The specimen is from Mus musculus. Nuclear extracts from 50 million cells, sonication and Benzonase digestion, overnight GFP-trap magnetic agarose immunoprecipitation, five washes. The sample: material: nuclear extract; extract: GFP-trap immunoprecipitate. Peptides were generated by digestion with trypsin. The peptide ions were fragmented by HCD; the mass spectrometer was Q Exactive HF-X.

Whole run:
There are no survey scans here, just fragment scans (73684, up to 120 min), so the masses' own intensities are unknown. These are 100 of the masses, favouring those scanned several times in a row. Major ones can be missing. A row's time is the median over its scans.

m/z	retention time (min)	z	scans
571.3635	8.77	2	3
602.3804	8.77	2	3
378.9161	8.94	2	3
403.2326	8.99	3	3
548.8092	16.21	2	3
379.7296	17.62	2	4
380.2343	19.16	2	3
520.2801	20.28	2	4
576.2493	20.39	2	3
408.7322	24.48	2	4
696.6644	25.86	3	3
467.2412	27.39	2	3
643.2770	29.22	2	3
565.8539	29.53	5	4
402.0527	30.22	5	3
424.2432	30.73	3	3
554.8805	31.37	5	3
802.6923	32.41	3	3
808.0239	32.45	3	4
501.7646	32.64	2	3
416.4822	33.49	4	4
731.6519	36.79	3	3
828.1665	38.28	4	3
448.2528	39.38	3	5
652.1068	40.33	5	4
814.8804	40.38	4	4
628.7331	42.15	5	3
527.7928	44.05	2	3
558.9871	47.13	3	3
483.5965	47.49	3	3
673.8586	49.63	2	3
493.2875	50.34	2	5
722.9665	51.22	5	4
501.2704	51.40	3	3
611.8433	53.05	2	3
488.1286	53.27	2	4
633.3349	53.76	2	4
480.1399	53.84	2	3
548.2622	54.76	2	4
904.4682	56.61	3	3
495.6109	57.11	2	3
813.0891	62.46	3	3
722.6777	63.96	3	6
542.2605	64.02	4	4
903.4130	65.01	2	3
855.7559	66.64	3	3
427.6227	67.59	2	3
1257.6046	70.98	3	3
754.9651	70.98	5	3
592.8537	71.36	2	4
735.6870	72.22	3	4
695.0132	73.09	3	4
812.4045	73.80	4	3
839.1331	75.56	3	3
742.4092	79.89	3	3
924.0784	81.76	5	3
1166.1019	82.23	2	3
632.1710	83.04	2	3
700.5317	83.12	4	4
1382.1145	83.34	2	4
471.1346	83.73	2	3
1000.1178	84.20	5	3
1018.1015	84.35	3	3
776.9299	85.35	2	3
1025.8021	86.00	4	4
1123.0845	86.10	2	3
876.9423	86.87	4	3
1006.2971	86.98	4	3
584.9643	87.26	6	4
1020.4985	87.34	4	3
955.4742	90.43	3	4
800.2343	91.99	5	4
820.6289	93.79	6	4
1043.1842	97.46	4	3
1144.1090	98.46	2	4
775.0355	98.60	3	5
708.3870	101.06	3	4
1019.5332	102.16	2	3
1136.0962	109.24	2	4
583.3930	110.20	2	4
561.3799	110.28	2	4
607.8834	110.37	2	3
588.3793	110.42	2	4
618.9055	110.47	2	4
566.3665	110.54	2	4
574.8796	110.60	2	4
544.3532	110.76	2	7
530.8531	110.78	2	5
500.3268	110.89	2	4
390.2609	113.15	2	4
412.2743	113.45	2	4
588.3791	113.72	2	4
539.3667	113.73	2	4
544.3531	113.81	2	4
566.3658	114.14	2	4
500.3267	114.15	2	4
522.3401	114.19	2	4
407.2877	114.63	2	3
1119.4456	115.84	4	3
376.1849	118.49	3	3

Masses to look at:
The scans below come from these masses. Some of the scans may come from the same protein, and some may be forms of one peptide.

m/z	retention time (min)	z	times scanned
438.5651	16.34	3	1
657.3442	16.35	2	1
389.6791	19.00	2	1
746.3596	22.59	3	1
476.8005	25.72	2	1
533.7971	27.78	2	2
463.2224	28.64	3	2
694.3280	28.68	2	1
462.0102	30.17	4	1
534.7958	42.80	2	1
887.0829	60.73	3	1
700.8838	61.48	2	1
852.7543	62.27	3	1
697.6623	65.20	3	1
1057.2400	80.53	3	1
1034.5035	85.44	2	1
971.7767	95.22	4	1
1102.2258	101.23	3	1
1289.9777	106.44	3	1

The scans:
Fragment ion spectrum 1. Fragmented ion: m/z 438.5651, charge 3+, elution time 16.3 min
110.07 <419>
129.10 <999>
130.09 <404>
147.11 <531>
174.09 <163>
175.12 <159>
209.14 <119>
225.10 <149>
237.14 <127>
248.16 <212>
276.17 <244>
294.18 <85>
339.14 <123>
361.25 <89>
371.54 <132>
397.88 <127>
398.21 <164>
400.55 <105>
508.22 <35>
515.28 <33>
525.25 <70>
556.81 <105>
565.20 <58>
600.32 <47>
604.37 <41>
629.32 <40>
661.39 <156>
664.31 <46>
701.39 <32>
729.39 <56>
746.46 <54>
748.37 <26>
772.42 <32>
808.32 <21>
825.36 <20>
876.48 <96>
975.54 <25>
Fragment assignments:
  110.07 immonium H
  129.10 y1-H2O
  130.09 y1-NH3
  147.11 y1
  174.09 a2
  209.14 internal HV-CO
  225.10 internal SH
  237.14 internal HV
  248.16 y2
  339.14 b3
  361.25 y3
  371.54 y10^3+
  400.55 y11^3+
  508.22 b5-NH3
  525.25 b5
  556.81 y10^2+
  600.32 y11^2+
  604.37 y5
  661.39 y6
  772.42 y7-NH3
  808.32 b8-NH3
  825.36 b8
  876.48 y8
  975.54 y9
Proposed peptides: {"NSHVSQGDKITK": 0.99}
Source protein: MAX gene-associated protein (Mga, A2AWL7)

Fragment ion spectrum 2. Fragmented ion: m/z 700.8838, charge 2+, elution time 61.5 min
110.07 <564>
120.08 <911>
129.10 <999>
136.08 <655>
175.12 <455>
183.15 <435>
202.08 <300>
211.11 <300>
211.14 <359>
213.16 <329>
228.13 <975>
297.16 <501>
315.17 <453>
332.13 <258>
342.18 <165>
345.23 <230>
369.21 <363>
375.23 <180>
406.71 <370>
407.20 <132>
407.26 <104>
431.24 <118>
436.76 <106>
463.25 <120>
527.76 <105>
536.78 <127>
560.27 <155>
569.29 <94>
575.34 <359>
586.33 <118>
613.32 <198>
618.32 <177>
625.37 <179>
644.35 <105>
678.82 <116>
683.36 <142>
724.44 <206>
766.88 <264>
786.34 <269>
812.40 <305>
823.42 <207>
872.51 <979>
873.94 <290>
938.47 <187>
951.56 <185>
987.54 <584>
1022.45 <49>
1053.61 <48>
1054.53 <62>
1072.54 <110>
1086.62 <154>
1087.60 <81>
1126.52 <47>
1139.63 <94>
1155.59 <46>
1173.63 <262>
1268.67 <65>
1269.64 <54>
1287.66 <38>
Fragment assignments:
  129.10 y1-H2O
  211.11 b2-NH3
  228.13 b2
  297.16 b3-H2O
  315.17 b3
  375.23 y3
  436.76 y8^2+
  575.34 y5
  613.32 internal PTVSID
  644.35 y12^2+
  872.51 y8
  987.54 y9
  1086.62 y10
  1173.63 y11
Proposed peptides: {"LNSVDPTVSIDLK": 0.99}
Source protein: MAX gene-associated protein (Mga, A2AWL7)

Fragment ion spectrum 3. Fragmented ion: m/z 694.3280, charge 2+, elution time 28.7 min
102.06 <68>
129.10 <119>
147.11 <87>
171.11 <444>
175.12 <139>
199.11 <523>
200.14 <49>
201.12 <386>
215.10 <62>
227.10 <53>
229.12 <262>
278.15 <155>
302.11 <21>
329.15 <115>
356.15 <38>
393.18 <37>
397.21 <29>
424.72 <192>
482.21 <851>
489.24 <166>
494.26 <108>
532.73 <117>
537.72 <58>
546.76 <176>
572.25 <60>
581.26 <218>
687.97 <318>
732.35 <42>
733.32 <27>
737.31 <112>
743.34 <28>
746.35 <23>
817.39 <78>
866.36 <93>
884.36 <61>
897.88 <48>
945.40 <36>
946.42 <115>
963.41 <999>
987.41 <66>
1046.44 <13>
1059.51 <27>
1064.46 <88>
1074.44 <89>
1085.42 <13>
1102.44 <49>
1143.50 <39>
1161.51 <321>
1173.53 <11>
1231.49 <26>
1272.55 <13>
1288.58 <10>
Fragment assignments:
  102.06 immonium E
  129.10 y1-H2O
  147.11 y1
  215.10 b2
  329.15 b3
  397.21 y3
  494.26 y4
  746.35 y6
  946.42 y8
  1059.51 y9
  1288.58 y11
Proposed peptides: {"VDNLEADHPSYK": 0.90}
Source protein: MAX gene-associated protein (Mga, A2AWL7)
Further peaks fit a co-eluting peptide: VEPTPEESQDMK [z=2] - b2 229.12, y2 278.15, y3 393.18, y6 737.31, y7 866.36, y8 963.41, y9 1064.46, y10 1161.51

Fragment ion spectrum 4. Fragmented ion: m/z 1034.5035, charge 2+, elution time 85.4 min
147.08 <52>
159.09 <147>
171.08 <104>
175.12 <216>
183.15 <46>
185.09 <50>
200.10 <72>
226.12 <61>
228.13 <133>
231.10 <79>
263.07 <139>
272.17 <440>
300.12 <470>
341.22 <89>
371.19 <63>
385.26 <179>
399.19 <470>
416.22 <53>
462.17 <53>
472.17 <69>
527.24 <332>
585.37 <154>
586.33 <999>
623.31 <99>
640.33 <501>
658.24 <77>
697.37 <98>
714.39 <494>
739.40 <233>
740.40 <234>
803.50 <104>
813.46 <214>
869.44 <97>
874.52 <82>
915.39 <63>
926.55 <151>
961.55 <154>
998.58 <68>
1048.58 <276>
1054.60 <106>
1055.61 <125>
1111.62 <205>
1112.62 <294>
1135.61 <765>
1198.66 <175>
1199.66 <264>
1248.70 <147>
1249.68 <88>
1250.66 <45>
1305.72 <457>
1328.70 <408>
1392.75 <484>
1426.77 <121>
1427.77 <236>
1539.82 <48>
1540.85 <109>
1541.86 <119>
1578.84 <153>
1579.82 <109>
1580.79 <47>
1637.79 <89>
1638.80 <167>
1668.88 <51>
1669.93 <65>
Fragment assignments:
  159.09 immonium W
  175.12 y1
  231.10 b2
  272.17 y2
  385.26 y3
  472.17 b5-H2O
  585.37 y5
  658.24 b6-H2O
  874.52 y8
  915.39 b9-H2O
  961.55 y9
  1048.58 y10
  1135.61 y11
  1248.70 y12
  1305.72 y13
  1392.75 y14
  1578.84 y15
Proposed peptides: {"TEDGSWSGISSSAAFSIIPR": 0.99}
Source protein: MAX gene-associated protein (Mga, A2AWL7)

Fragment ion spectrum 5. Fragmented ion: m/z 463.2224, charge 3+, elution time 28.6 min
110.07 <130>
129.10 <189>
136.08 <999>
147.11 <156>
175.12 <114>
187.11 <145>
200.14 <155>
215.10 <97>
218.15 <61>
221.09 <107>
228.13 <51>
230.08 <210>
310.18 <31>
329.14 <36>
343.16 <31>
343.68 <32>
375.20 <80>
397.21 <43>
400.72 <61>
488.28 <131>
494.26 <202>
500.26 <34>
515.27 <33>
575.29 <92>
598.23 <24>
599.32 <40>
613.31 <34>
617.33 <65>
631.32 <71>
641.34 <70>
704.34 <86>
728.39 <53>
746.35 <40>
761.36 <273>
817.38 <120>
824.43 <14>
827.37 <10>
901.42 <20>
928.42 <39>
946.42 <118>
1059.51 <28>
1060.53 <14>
The same neutral mass as scan 3, in a different charge state and at about the same time. Shared peaks include scan 3's b2, b3, y1, y3, y4, y6, y8 and y9.
Fragment assignments:
  110.07 immonium H
  129.10 y1-H2O
  136.08 immonium Y
  147.11 y1
  187.11 a2
  200.14 internal NL-CO
  215.10 b2
  228.13 internal NL
  230.08 internal DN
  310.18 y2
  329.14 b3
  343.16 internal DNL
  397.21 y3
  494.26 y4
  613.31 y5-H2O
  631.32 y5
  746.35 y6
  817.38 y7
  928.42 y8-H2O
  946.42 y8
  1059.51 y9
Proposed peptides: {"VDNLEADHPSYK": 0.99}
Source protein: MAX gene-associated protein (Mga, A2AWL7)

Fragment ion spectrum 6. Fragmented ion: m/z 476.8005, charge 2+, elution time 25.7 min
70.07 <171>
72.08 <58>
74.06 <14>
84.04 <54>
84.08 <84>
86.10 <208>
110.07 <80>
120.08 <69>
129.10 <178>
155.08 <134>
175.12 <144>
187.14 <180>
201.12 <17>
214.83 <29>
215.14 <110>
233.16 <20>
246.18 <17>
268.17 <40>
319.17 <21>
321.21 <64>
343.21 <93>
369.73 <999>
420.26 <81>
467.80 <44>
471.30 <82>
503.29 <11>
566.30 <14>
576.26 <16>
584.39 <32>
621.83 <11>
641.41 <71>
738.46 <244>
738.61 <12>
Fragment assignments:
  70.07 immonium P
  74.06 immonium T
  84.08 immonium K-NH3
  86.10 immonium L/I
  155.08 internal PG
  175.12 y1
  187.14 a2
  215.14 b2
  268.17 internal PGI
  321.21 y6^2+
  343.21 y3
  369.73 y7^2+
  420.26 y8^2+
  467.80 prec-H2O^2+
  471.30 y4
  584.39 y5
  641.41 y6
  738.46 y7
Proposed peptides: {"LTPGIKPAR": 0.99}
Source protein: MAX gene-associated protein (Mga, A2AWL7)

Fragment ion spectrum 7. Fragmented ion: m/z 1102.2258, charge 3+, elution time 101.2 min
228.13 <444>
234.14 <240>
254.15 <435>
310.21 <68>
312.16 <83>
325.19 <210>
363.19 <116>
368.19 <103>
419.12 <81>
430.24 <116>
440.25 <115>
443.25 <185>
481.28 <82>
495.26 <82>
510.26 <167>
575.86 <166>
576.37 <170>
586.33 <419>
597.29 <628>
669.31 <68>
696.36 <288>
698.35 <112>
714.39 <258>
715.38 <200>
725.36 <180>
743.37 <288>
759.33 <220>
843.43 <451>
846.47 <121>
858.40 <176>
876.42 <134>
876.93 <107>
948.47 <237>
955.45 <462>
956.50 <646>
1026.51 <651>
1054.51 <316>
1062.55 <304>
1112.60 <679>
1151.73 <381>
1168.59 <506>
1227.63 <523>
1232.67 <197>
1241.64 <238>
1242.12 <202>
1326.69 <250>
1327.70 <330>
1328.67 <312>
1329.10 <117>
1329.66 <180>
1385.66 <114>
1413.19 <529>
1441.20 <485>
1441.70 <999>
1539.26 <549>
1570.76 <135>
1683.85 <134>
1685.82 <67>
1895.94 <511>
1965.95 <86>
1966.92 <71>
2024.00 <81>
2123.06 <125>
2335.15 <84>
Fragment assignments:
  228.13 b2
  234.14 y2
  254.15 internal PVG
  310.21 internal IPV
  312.16 internal PDV
  325.19 b3
  363.19 y3
  440.25 internal PDVK
  481.28 b5
  495.26 internal PVGPGS
  510.26 y4
  597.29 y5
  669.31 internal PDLEDV
  696.36 y6
  843.43 y7
  948.47 y17^2+
  956.50 y8
  1026.51 y29^3+
  1112.60 y10
  1227.63 y11
  1241.64 y22^2+
  1326.69 y12
  1327.70 y12 isotope
  1441.20 y27^2+
  1441.70 y13
  1539.26 y29^2+
  1570.76 y14
  1683.85 y15
  1895.94 y17
  2024.00 y18
  2123.06 y19
  2335.15 y21
Proposed peptides: {"NIPVGPGSTFPDVKPDLEDVDGVLFVSFESK": 0.99}
Source protein: MAX gene-associated protein (Mga, A2AWL7)

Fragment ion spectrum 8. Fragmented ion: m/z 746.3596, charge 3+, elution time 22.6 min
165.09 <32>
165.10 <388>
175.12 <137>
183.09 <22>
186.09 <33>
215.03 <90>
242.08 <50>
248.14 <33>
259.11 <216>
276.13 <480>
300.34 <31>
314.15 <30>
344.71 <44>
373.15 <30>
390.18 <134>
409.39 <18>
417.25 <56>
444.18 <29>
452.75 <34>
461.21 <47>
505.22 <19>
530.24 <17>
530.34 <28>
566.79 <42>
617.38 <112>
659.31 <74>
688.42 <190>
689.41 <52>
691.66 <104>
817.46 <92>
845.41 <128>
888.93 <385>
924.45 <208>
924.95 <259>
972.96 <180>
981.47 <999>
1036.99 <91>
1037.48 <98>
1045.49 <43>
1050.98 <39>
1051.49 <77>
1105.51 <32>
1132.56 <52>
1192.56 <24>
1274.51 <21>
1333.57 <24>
Fragment assignments:
  175.12 y1
  186.09 internal NA
  248.14 a2
  259.11 b2-NH3
  276.13 b2
  314.15 internal QNA
  344.71 y6^2+
  373.15 b3-NH3
  390.18 b3
  417.25 y3
  444.18 b4-NH3
  452.75 y8^2+
  461.21 b4
  530.24 b5-H2O
  530.34 y4
  566.79 y11^2+
  617.38 y5
  688.42 y6
  817.46 y7
  845.41 y16^2+
  888.93 y17^2+
  924.45 y18^2+
  924.95 y18^2+ isotope
  972.96 y19-NH3^2+
  981.47 y19^2+
  1036.99 y20-NH3^2+
  1045.49 y20^2+
  1105.51 b10
  1132.56 y11
  1333.57 b13
Proposed peptides: {"FQNASASRNEGGNSEASLKNR": 0.99}
Source protein: MAX gene-associated protein (Mga, A2AWL7)

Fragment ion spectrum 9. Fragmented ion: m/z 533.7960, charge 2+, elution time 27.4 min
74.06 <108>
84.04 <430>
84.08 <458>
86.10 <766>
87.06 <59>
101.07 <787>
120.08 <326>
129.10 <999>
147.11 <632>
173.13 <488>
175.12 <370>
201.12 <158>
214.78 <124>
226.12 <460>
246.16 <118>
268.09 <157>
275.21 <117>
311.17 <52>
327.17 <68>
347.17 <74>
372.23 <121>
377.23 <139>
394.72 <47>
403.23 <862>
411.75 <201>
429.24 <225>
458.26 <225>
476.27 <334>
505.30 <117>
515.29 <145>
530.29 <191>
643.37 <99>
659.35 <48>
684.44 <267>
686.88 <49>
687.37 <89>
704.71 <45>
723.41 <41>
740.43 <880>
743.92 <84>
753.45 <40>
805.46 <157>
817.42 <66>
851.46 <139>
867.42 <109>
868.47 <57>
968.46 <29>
Fragment assignments:
  74.06 a1
  84.04 immonium Q-NH3
  84.08 immonium K-NH3
  86.10 immonium L/I
  101.07 immonium Q
  129.10 y1-H2O
  147.11 y1
  327.17 b3
  372.23 y3
  429.24 y4
  530.29 y5
  643.37 y6
  723.41 y7-NH3
  740.43 y7
  851.46 y8-NH3
  868.47 y8
Proposed peptides: {"TPQPLTGPQK": 0.99}
Source protein: MAX gene-associated protein (Mga, A2AWL7)

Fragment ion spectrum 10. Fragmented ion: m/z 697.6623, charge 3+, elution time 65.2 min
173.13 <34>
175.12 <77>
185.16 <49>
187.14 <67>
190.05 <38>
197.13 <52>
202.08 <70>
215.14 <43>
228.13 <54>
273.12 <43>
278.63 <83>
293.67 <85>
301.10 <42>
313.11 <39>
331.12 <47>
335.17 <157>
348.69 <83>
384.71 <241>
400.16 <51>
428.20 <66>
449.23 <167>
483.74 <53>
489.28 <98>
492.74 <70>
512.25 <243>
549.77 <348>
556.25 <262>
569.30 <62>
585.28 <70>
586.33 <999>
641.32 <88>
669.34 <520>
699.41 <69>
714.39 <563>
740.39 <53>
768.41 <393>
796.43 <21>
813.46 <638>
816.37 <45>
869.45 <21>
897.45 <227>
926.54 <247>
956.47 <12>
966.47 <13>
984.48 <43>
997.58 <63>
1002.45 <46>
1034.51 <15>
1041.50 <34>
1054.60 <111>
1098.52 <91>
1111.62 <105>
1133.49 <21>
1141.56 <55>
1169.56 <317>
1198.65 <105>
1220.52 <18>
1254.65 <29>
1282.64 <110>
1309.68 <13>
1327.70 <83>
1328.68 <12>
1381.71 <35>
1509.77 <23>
Fragment assignments:
  175.12 y1
  187.14 a2
  197.13 b2-H2O
  215.14 b2
  816.37 y6
  1002.45 y7
  1133.49 y8
  1220.52 y9
Proposed peptides: {"ITVTLDNNSMWNEFHNR": 0.90}
Source protein: MAX gene-associated protein (Mga, A2AWL7)

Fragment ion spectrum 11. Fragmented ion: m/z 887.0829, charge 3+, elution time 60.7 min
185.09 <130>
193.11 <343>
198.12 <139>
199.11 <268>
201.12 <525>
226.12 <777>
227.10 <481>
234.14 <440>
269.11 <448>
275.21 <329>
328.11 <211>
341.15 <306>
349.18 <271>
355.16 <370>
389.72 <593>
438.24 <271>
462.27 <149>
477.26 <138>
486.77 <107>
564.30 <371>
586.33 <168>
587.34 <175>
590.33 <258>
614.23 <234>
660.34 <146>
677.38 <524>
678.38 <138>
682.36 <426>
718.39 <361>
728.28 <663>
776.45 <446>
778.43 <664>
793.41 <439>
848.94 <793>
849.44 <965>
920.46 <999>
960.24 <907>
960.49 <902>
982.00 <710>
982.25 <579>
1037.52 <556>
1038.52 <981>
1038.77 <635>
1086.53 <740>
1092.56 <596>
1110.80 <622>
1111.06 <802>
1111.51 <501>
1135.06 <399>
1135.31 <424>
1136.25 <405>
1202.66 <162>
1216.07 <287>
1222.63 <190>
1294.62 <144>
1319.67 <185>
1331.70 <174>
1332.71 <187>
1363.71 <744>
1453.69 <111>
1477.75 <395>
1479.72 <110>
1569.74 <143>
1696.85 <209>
Fragment assignments:
  201.12 a2
  234.14 y2
  477.26 y4
  564.30 y5
  677.38 y6
  682.36 y12^2+
  776.45 y7
  1216.07 y22^2+
  1363.71 y12
  1477.75 y13
Proposed peptides: {"VEPQEGSDNPENPDDFLVLSKDSK": 0.90}
Source protein: MAX gene-associated protein (Mga, A2AWL7)

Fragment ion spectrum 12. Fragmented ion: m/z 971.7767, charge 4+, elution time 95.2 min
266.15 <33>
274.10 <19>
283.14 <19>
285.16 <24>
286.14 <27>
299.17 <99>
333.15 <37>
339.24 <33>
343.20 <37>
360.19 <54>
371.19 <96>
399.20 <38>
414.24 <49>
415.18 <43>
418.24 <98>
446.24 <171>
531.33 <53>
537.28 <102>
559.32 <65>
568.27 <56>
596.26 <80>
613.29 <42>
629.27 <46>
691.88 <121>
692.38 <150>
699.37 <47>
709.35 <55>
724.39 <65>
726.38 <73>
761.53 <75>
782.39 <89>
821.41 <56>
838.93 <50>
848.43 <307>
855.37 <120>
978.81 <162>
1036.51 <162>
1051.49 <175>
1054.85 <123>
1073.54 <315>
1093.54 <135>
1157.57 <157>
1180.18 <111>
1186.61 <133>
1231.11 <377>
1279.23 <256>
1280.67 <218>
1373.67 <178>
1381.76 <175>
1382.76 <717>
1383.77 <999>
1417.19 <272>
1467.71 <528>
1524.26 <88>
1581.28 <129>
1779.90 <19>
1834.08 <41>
Fragment assignments:
  286.14 b3
  339.24 internal PIK
  360.19 internal PVY
  415.18 b4
  537.28 y10^2+
  629.27 b6
  699.37 internal PEPVYI
  848.43 y8
  855.37 b8
  1051.49 b10
  1073.54 y10
  1180.18 y22^2+
  1186.61 y11
  1279.23 y24^2+
  1381.76 y13-NH3
  1834.08 y17
Proposed peptides: {"VEGEVDPEPVYIPTPSVIEPIKPLVLPQPDLSSTTK": 0.85, "VEGEVDPEPVYIPTPSVIEPIKLPVLPQPDLSSTTK": 0.05}
The peaks leave doubt about the order of one residue pair.
Source protein: MAX gene-associated protein (Mga, A2AWL7)

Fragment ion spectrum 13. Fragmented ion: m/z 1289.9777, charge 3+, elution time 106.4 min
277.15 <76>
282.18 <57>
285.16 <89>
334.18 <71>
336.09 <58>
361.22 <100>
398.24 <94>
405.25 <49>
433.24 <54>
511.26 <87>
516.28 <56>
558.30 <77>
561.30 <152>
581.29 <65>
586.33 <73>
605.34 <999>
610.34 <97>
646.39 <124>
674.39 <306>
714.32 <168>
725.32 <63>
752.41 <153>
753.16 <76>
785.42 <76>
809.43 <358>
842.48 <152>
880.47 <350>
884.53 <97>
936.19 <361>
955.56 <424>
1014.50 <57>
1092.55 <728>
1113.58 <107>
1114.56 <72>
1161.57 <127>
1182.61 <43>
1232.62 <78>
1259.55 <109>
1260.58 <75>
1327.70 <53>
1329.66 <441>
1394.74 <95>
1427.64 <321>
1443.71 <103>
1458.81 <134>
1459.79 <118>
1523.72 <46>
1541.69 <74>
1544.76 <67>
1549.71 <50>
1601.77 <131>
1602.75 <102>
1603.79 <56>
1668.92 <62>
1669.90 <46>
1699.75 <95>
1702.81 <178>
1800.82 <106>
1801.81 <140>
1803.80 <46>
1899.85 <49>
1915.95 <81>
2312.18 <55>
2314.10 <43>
Fragment assignments:
  277.15 b2
  282.18 internal PLA
  285.16 internal GVQ
  334.18 b3
  336.09 internal PAS(ph)
  361.22 y3
  398.24 internal LGVQ
  405.25 a4
  433.24 b4
  561.30 b5
  581.29 y11-H3PO4^2+
  605.34 y5
  610.34 internal PLWNV
  646.39 a6
  674.39 b6
  714.32 y13^2+
  752.41 y6
  809.43 y7
  880.47 y8
  884.53 b8
  955.56 b9
  1092.55 y10
  1161.57 y11-H3PO4
  1259.55 y11
  1329.66 y13-H3PO4
  1427.64 y13
  1443.71 y14-H3PO4
  1458.81 b14
  1541.69 y14
  1544.76 y15-H3PO4
  1601.77 y16-H3PO4
  1699.75 y16
  1702.81 y17-H3PO4
  1899.85 y18
Proposed peptides: {"YLGVQLPLAPATSFPLWNVTGTNPAS(ph)PDAGFPFVSR": 0.99}
Source protein: MAX gene-associated protein (Mga, A2AWL7)

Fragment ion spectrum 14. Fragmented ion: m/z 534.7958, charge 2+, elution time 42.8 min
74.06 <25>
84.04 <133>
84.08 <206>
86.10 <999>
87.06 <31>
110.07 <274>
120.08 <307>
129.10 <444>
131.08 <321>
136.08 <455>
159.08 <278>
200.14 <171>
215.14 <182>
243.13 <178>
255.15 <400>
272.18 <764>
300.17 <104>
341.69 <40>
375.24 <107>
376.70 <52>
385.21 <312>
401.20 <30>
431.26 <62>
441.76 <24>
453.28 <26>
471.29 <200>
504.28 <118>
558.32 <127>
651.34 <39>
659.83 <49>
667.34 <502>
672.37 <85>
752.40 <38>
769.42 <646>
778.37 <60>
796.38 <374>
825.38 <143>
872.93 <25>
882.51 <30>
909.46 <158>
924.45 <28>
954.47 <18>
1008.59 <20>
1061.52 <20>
Fragment assignments:
  84.08 immonium K-NH3
  86.10 immonium L/I
  87.06 immonium N
  129.10 y1-H2O
  272.18 a2
  300.17 b2
  376.70 y8-NH3^2+
  385.21 y8^2+
  441.76 y9^2+
  471.29 y5
  558.32 y6
  672.37 y7
  752.40 y8-NH3
  769.42 y8
  882.51 y9
Proposed peptides: {"WLPNSPGVAK": 0.99}
Source protein: MAX gene-associated protein (Mga, A2AWL7)

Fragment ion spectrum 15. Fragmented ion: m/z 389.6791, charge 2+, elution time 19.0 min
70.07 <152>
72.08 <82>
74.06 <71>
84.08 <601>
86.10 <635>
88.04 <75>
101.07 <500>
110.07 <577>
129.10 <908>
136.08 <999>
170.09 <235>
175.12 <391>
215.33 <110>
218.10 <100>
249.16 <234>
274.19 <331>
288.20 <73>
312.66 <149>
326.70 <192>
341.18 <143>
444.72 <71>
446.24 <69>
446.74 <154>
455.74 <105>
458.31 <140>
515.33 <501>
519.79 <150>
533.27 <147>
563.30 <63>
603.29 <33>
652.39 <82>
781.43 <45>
Fragment assignments:
  72.08 immonium V
  88.04 immonium D
  175.12 y1
  218.10 a2
  274.19 y2
  446.24 y4
  533.27 y5
Proposed peptides: {"NMSGDVR": 0.80}
Source protein: MAX gene-associated protein (Mga, A2AWL7), if the peptide is right
Further peaks fit a co-eluting peptide: GAKEEHGGLIR [z=3] - y2 288.20, y4 458.31, y5 515.33, y6 652.39, y7 781.43

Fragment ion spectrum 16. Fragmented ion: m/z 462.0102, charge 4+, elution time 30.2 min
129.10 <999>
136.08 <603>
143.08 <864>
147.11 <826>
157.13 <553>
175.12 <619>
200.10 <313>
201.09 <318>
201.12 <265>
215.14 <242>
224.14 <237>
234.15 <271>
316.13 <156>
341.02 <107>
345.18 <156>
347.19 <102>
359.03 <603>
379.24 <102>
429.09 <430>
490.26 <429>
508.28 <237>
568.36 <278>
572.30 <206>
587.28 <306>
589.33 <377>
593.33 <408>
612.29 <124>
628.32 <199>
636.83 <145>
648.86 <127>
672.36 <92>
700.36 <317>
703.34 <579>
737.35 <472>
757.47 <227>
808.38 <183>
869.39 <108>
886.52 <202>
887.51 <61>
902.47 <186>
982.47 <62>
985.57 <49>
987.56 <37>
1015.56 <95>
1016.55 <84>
Fragment assignments:
  129.10 y1-H2O
  147.11 y1
  201.12 y2-NH3
  490.26 y5
  508.28 b10^2+
  572.30 y6-NH3
  589.33 y6
  700.36 y7-NH3
  902.47 b9
  987.56 a10
  1015.56 b10
Proposed peptides: {"RKPSSTTSGLIQVASNAK": 0.90}
Source protein: MAX gene-associated protein (Mga, A2AWL7)

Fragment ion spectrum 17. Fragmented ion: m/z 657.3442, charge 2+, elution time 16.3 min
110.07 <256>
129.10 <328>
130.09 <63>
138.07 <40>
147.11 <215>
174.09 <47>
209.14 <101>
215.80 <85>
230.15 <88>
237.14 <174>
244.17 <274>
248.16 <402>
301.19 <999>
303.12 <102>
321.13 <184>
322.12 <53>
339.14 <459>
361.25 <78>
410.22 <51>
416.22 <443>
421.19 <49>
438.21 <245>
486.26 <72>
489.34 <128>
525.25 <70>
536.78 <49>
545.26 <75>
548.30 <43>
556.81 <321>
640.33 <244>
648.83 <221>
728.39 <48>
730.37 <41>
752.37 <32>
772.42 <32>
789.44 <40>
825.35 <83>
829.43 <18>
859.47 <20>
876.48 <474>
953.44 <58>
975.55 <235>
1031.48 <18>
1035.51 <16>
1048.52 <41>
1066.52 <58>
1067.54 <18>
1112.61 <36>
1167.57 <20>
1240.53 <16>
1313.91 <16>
The same neutral mass as scan 1, in a different charge state and at about the same time. Shared peaks include scan 1's b5, b8, y1, y2, y3, y8, y9 and y10^2+.
Fragment assignments:
  110.07 immonium H
  129.10 y1-H2O
  130.09 y1-NH3
  147.11 y1
  174.09 a2
  209.14 internal HV-CO
  230.15 y2-H2O
  237.14 internal HV
  248.16 y2
  321.13 b3-H2O
  322.12 b3-NH3
  339.14 b3
  361.25 y3
  410.22 a4
  421.19 b4-NH3
  438.21 b4
  489.34 y4
  525.25 b5
  548.30 y10-NH3^2+
  556.81 y10^2+
  648.83 prec-NH3^2+
  772.42 y7-NH3
  789.44 y7
  825.35 b8
  859.47 y8-NH3
  876.48 y8
  953.44 b9
  975.55 y9
  1048.52 b10-H2O
  1066.52 b10
  1112.61 y10
  1167.57 b11
Proposed peptides: {"NSHVSQGDKITK": 0.99}
Source protein: MAX gene-associated protein (Mga, A2AWL7)

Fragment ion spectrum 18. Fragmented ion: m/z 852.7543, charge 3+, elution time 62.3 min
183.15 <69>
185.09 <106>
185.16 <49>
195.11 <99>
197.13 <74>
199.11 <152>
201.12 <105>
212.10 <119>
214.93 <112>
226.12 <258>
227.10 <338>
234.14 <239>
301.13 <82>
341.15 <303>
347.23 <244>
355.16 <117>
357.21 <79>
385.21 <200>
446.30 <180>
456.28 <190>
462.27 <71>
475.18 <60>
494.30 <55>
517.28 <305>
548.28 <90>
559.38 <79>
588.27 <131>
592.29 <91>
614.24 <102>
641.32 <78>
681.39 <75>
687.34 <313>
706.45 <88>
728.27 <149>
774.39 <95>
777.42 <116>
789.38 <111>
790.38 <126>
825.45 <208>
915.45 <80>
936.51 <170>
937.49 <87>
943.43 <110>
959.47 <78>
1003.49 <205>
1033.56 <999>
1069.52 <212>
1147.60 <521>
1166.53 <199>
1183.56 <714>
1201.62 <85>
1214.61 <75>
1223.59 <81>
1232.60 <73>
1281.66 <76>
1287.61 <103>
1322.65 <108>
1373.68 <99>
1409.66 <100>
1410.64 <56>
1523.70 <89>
Fragment assignments:
  199.11 internal EP-CO
  201.12 internal LS
  212.10 internal NP
  226.12 internal PQ
  227.10 internal EP
  234.14 y2
  341.15 internal NPE
  347.23 y3
  355.16 internal EPQ
  357.21 internal KVE
  446.30 y4
  456.28 b4
  475.18 internal PDDF
  517.28 y9^2+
  559.38 y5
  588.27 internal PDDFL
  592.29 b11^2+
  681.39 b6
  687.34 y12^2+
  706.45 y6
  936.51 y8
  1033.56 y9
  1069.52 b10
  1147.60 y10
  1166.53 b11-NH3
  1183.56 b11
  1373.68 y12
  1409.66 b13
  1523.70 b14
Proposed peptides: {"VKVEPQEGSDNPENPDDFLVLSK": 0.99}
Source protein: MAX gene-associated protein (Mga, A2AWL7)

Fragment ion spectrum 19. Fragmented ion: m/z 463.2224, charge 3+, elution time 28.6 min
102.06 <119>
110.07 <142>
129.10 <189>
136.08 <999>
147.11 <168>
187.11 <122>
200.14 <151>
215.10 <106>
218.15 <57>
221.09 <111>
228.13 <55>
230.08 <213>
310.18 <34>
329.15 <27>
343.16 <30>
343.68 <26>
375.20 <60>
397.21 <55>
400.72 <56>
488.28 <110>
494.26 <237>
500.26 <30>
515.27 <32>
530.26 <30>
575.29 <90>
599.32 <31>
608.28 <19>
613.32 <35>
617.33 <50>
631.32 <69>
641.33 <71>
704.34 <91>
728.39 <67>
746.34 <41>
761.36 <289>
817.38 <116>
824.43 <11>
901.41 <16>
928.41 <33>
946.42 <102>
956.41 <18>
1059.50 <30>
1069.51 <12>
Same precursor as scan 5 and at about the same time. Recurring here: scan 5's y1, y2, y3, y4, y5, y6, y7 and y8.
Fragment assignments:
  102.06 immonium E
  110.07 immonium H
  129.10 y1-H2O
  136.08 immonium Y
  147.11 y1
  187.11 a2
  200.14 internal NL-CO
  215.10 b2
  228.13 internal NL
  230.08 internal DN
  310.18 y2
  329.15 b3
  343.16 internal DNL
  397.21 y3
  494.26 y4
  530.26 y9^2+
  613.32 y5-H2O
  631.32 y5
  746.34 y6
  817.38 y7
  928.41 y8-H2O
  946.42 y8
Proposed peptides: {"VDNLEADHPSYK": 0.99}
Source protein: MAX gene-associated protein (Mga, A2AWL7)

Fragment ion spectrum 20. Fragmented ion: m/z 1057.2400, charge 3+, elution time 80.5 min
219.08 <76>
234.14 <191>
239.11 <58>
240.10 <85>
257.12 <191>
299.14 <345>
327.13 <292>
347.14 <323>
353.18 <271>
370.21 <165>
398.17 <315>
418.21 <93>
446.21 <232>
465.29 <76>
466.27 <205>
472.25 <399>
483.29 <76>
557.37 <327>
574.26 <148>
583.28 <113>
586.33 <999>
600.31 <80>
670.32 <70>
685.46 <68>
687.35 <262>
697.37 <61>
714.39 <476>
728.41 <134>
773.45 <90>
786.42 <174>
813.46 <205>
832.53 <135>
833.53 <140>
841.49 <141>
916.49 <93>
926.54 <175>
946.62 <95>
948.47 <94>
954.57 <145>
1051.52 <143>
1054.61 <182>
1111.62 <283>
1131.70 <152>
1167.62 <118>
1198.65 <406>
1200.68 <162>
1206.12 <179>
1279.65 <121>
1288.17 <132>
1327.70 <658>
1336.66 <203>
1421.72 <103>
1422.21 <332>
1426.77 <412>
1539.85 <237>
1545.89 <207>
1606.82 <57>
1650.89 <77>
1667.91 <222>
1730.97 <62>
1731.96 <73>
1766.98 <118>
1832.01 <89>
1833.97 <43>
Fragment assignments:
  239.11 b2-H2O
  240.10 b2-NH3
  257.12 b2
  353.18 b3-NH3
  370.21 b3
  465.29 b4-H2O
  466.27 b4-NH3
  472.25 y5
  483.29 b4
  583.28 y6-NH3
  600.31 y6
  728.41 y7
  773.45 y14^2+
  841.49 y8
  916.49 y18^2+
  954.57 y9
  1421.72 b14-H2O
  1426.77 b28^2+
  1545.89 y14
  1606.82 b17-H2O
  1730.97 y17
  1731.96 y17 isotope
  1832.01 y18
Proposed peptides: {"QQIILANQDGGTVTGGAPTFFVILKQPGNGK": 0.90}
Source protein: MAX gene-associated protein (Mga, A2AWL7)
Further peaks fit a co-eluting peptide: YYAVNFPMRDGIDDESYGQIFKPIISK [z=3] - y2 234.14, b2 327.13, b3 398.17, y5 557.37, y6 685.46, y7 832.53

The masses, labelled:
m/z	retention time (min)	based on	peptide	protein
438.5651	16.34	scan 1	NSHVSQGDKITK	Mga
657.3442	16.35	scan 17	NSHVSQGDKITK	Mga
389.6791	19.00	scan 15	NMSGDVR (uncertain)	Mga, if the peptide is right
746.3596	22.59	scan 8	FQNASASRNEGGNSEASLKNR	Mga
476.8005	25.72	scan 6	LTPGIKPAR	Mga
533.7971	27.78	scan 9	TPQPLTGPQK	Mga
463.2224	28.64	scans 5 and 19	VDNLEADHPSYK	Mga
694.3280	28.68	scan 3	VDNLEADHPSYK	Mga
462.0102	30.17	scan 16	RKPSSTTSGLIQVASNAK	Mga
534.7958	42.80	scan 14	WLPNSPGVAK	Mga
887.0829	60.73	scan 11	VEPQEGSDNPENPDDFLVLSKDSK	Mga
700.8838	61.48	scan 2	LNSVDPTVSIDLK	Mga
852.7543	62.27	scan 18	VKVEPQEGSDNPENPDDFLVLSK	Mga
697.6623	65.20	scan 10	ITVTLDNNSMWNEFHNR	Mga
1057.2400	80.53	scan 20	QQIILANQDGGTVTGGAPTFFVILKQPGNGK	Mga
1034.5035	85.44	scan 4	TEDGSWSGISSSAAFSIIPR	Mga
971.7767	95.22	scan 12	VEGEVDPEPVYIPTPSVIEPIKPLVLPQPDLSSTTK	Mga
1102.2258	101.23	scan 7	NIPVGPGSTFPDVKPDLEDVDGVLFVSFESK	Mga
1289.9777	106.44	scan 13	YLGVQLPLAPATSFPLWNVTGTNPAS(ph)PDAGFPFVSR	Mga

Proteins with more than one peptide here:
- Scans 1, 2, 3, 4, 5, 6, 7, 8, 9, 10, 11, 12, 13, 14, 16, 17, 18, 19 and 20: 16 peptides of MAX gene-associated protein (Mga, A2AWL7). These scans cover residues 5-35, 75-91, 432-453, 638-668, 731-779, 796-816, 926-937, 1159-1194, 1197-1205, 1460-1477, 1550-1559, 2059-2084 and 2180-2199 of its 3003 residues. Scan 15 may belong here too.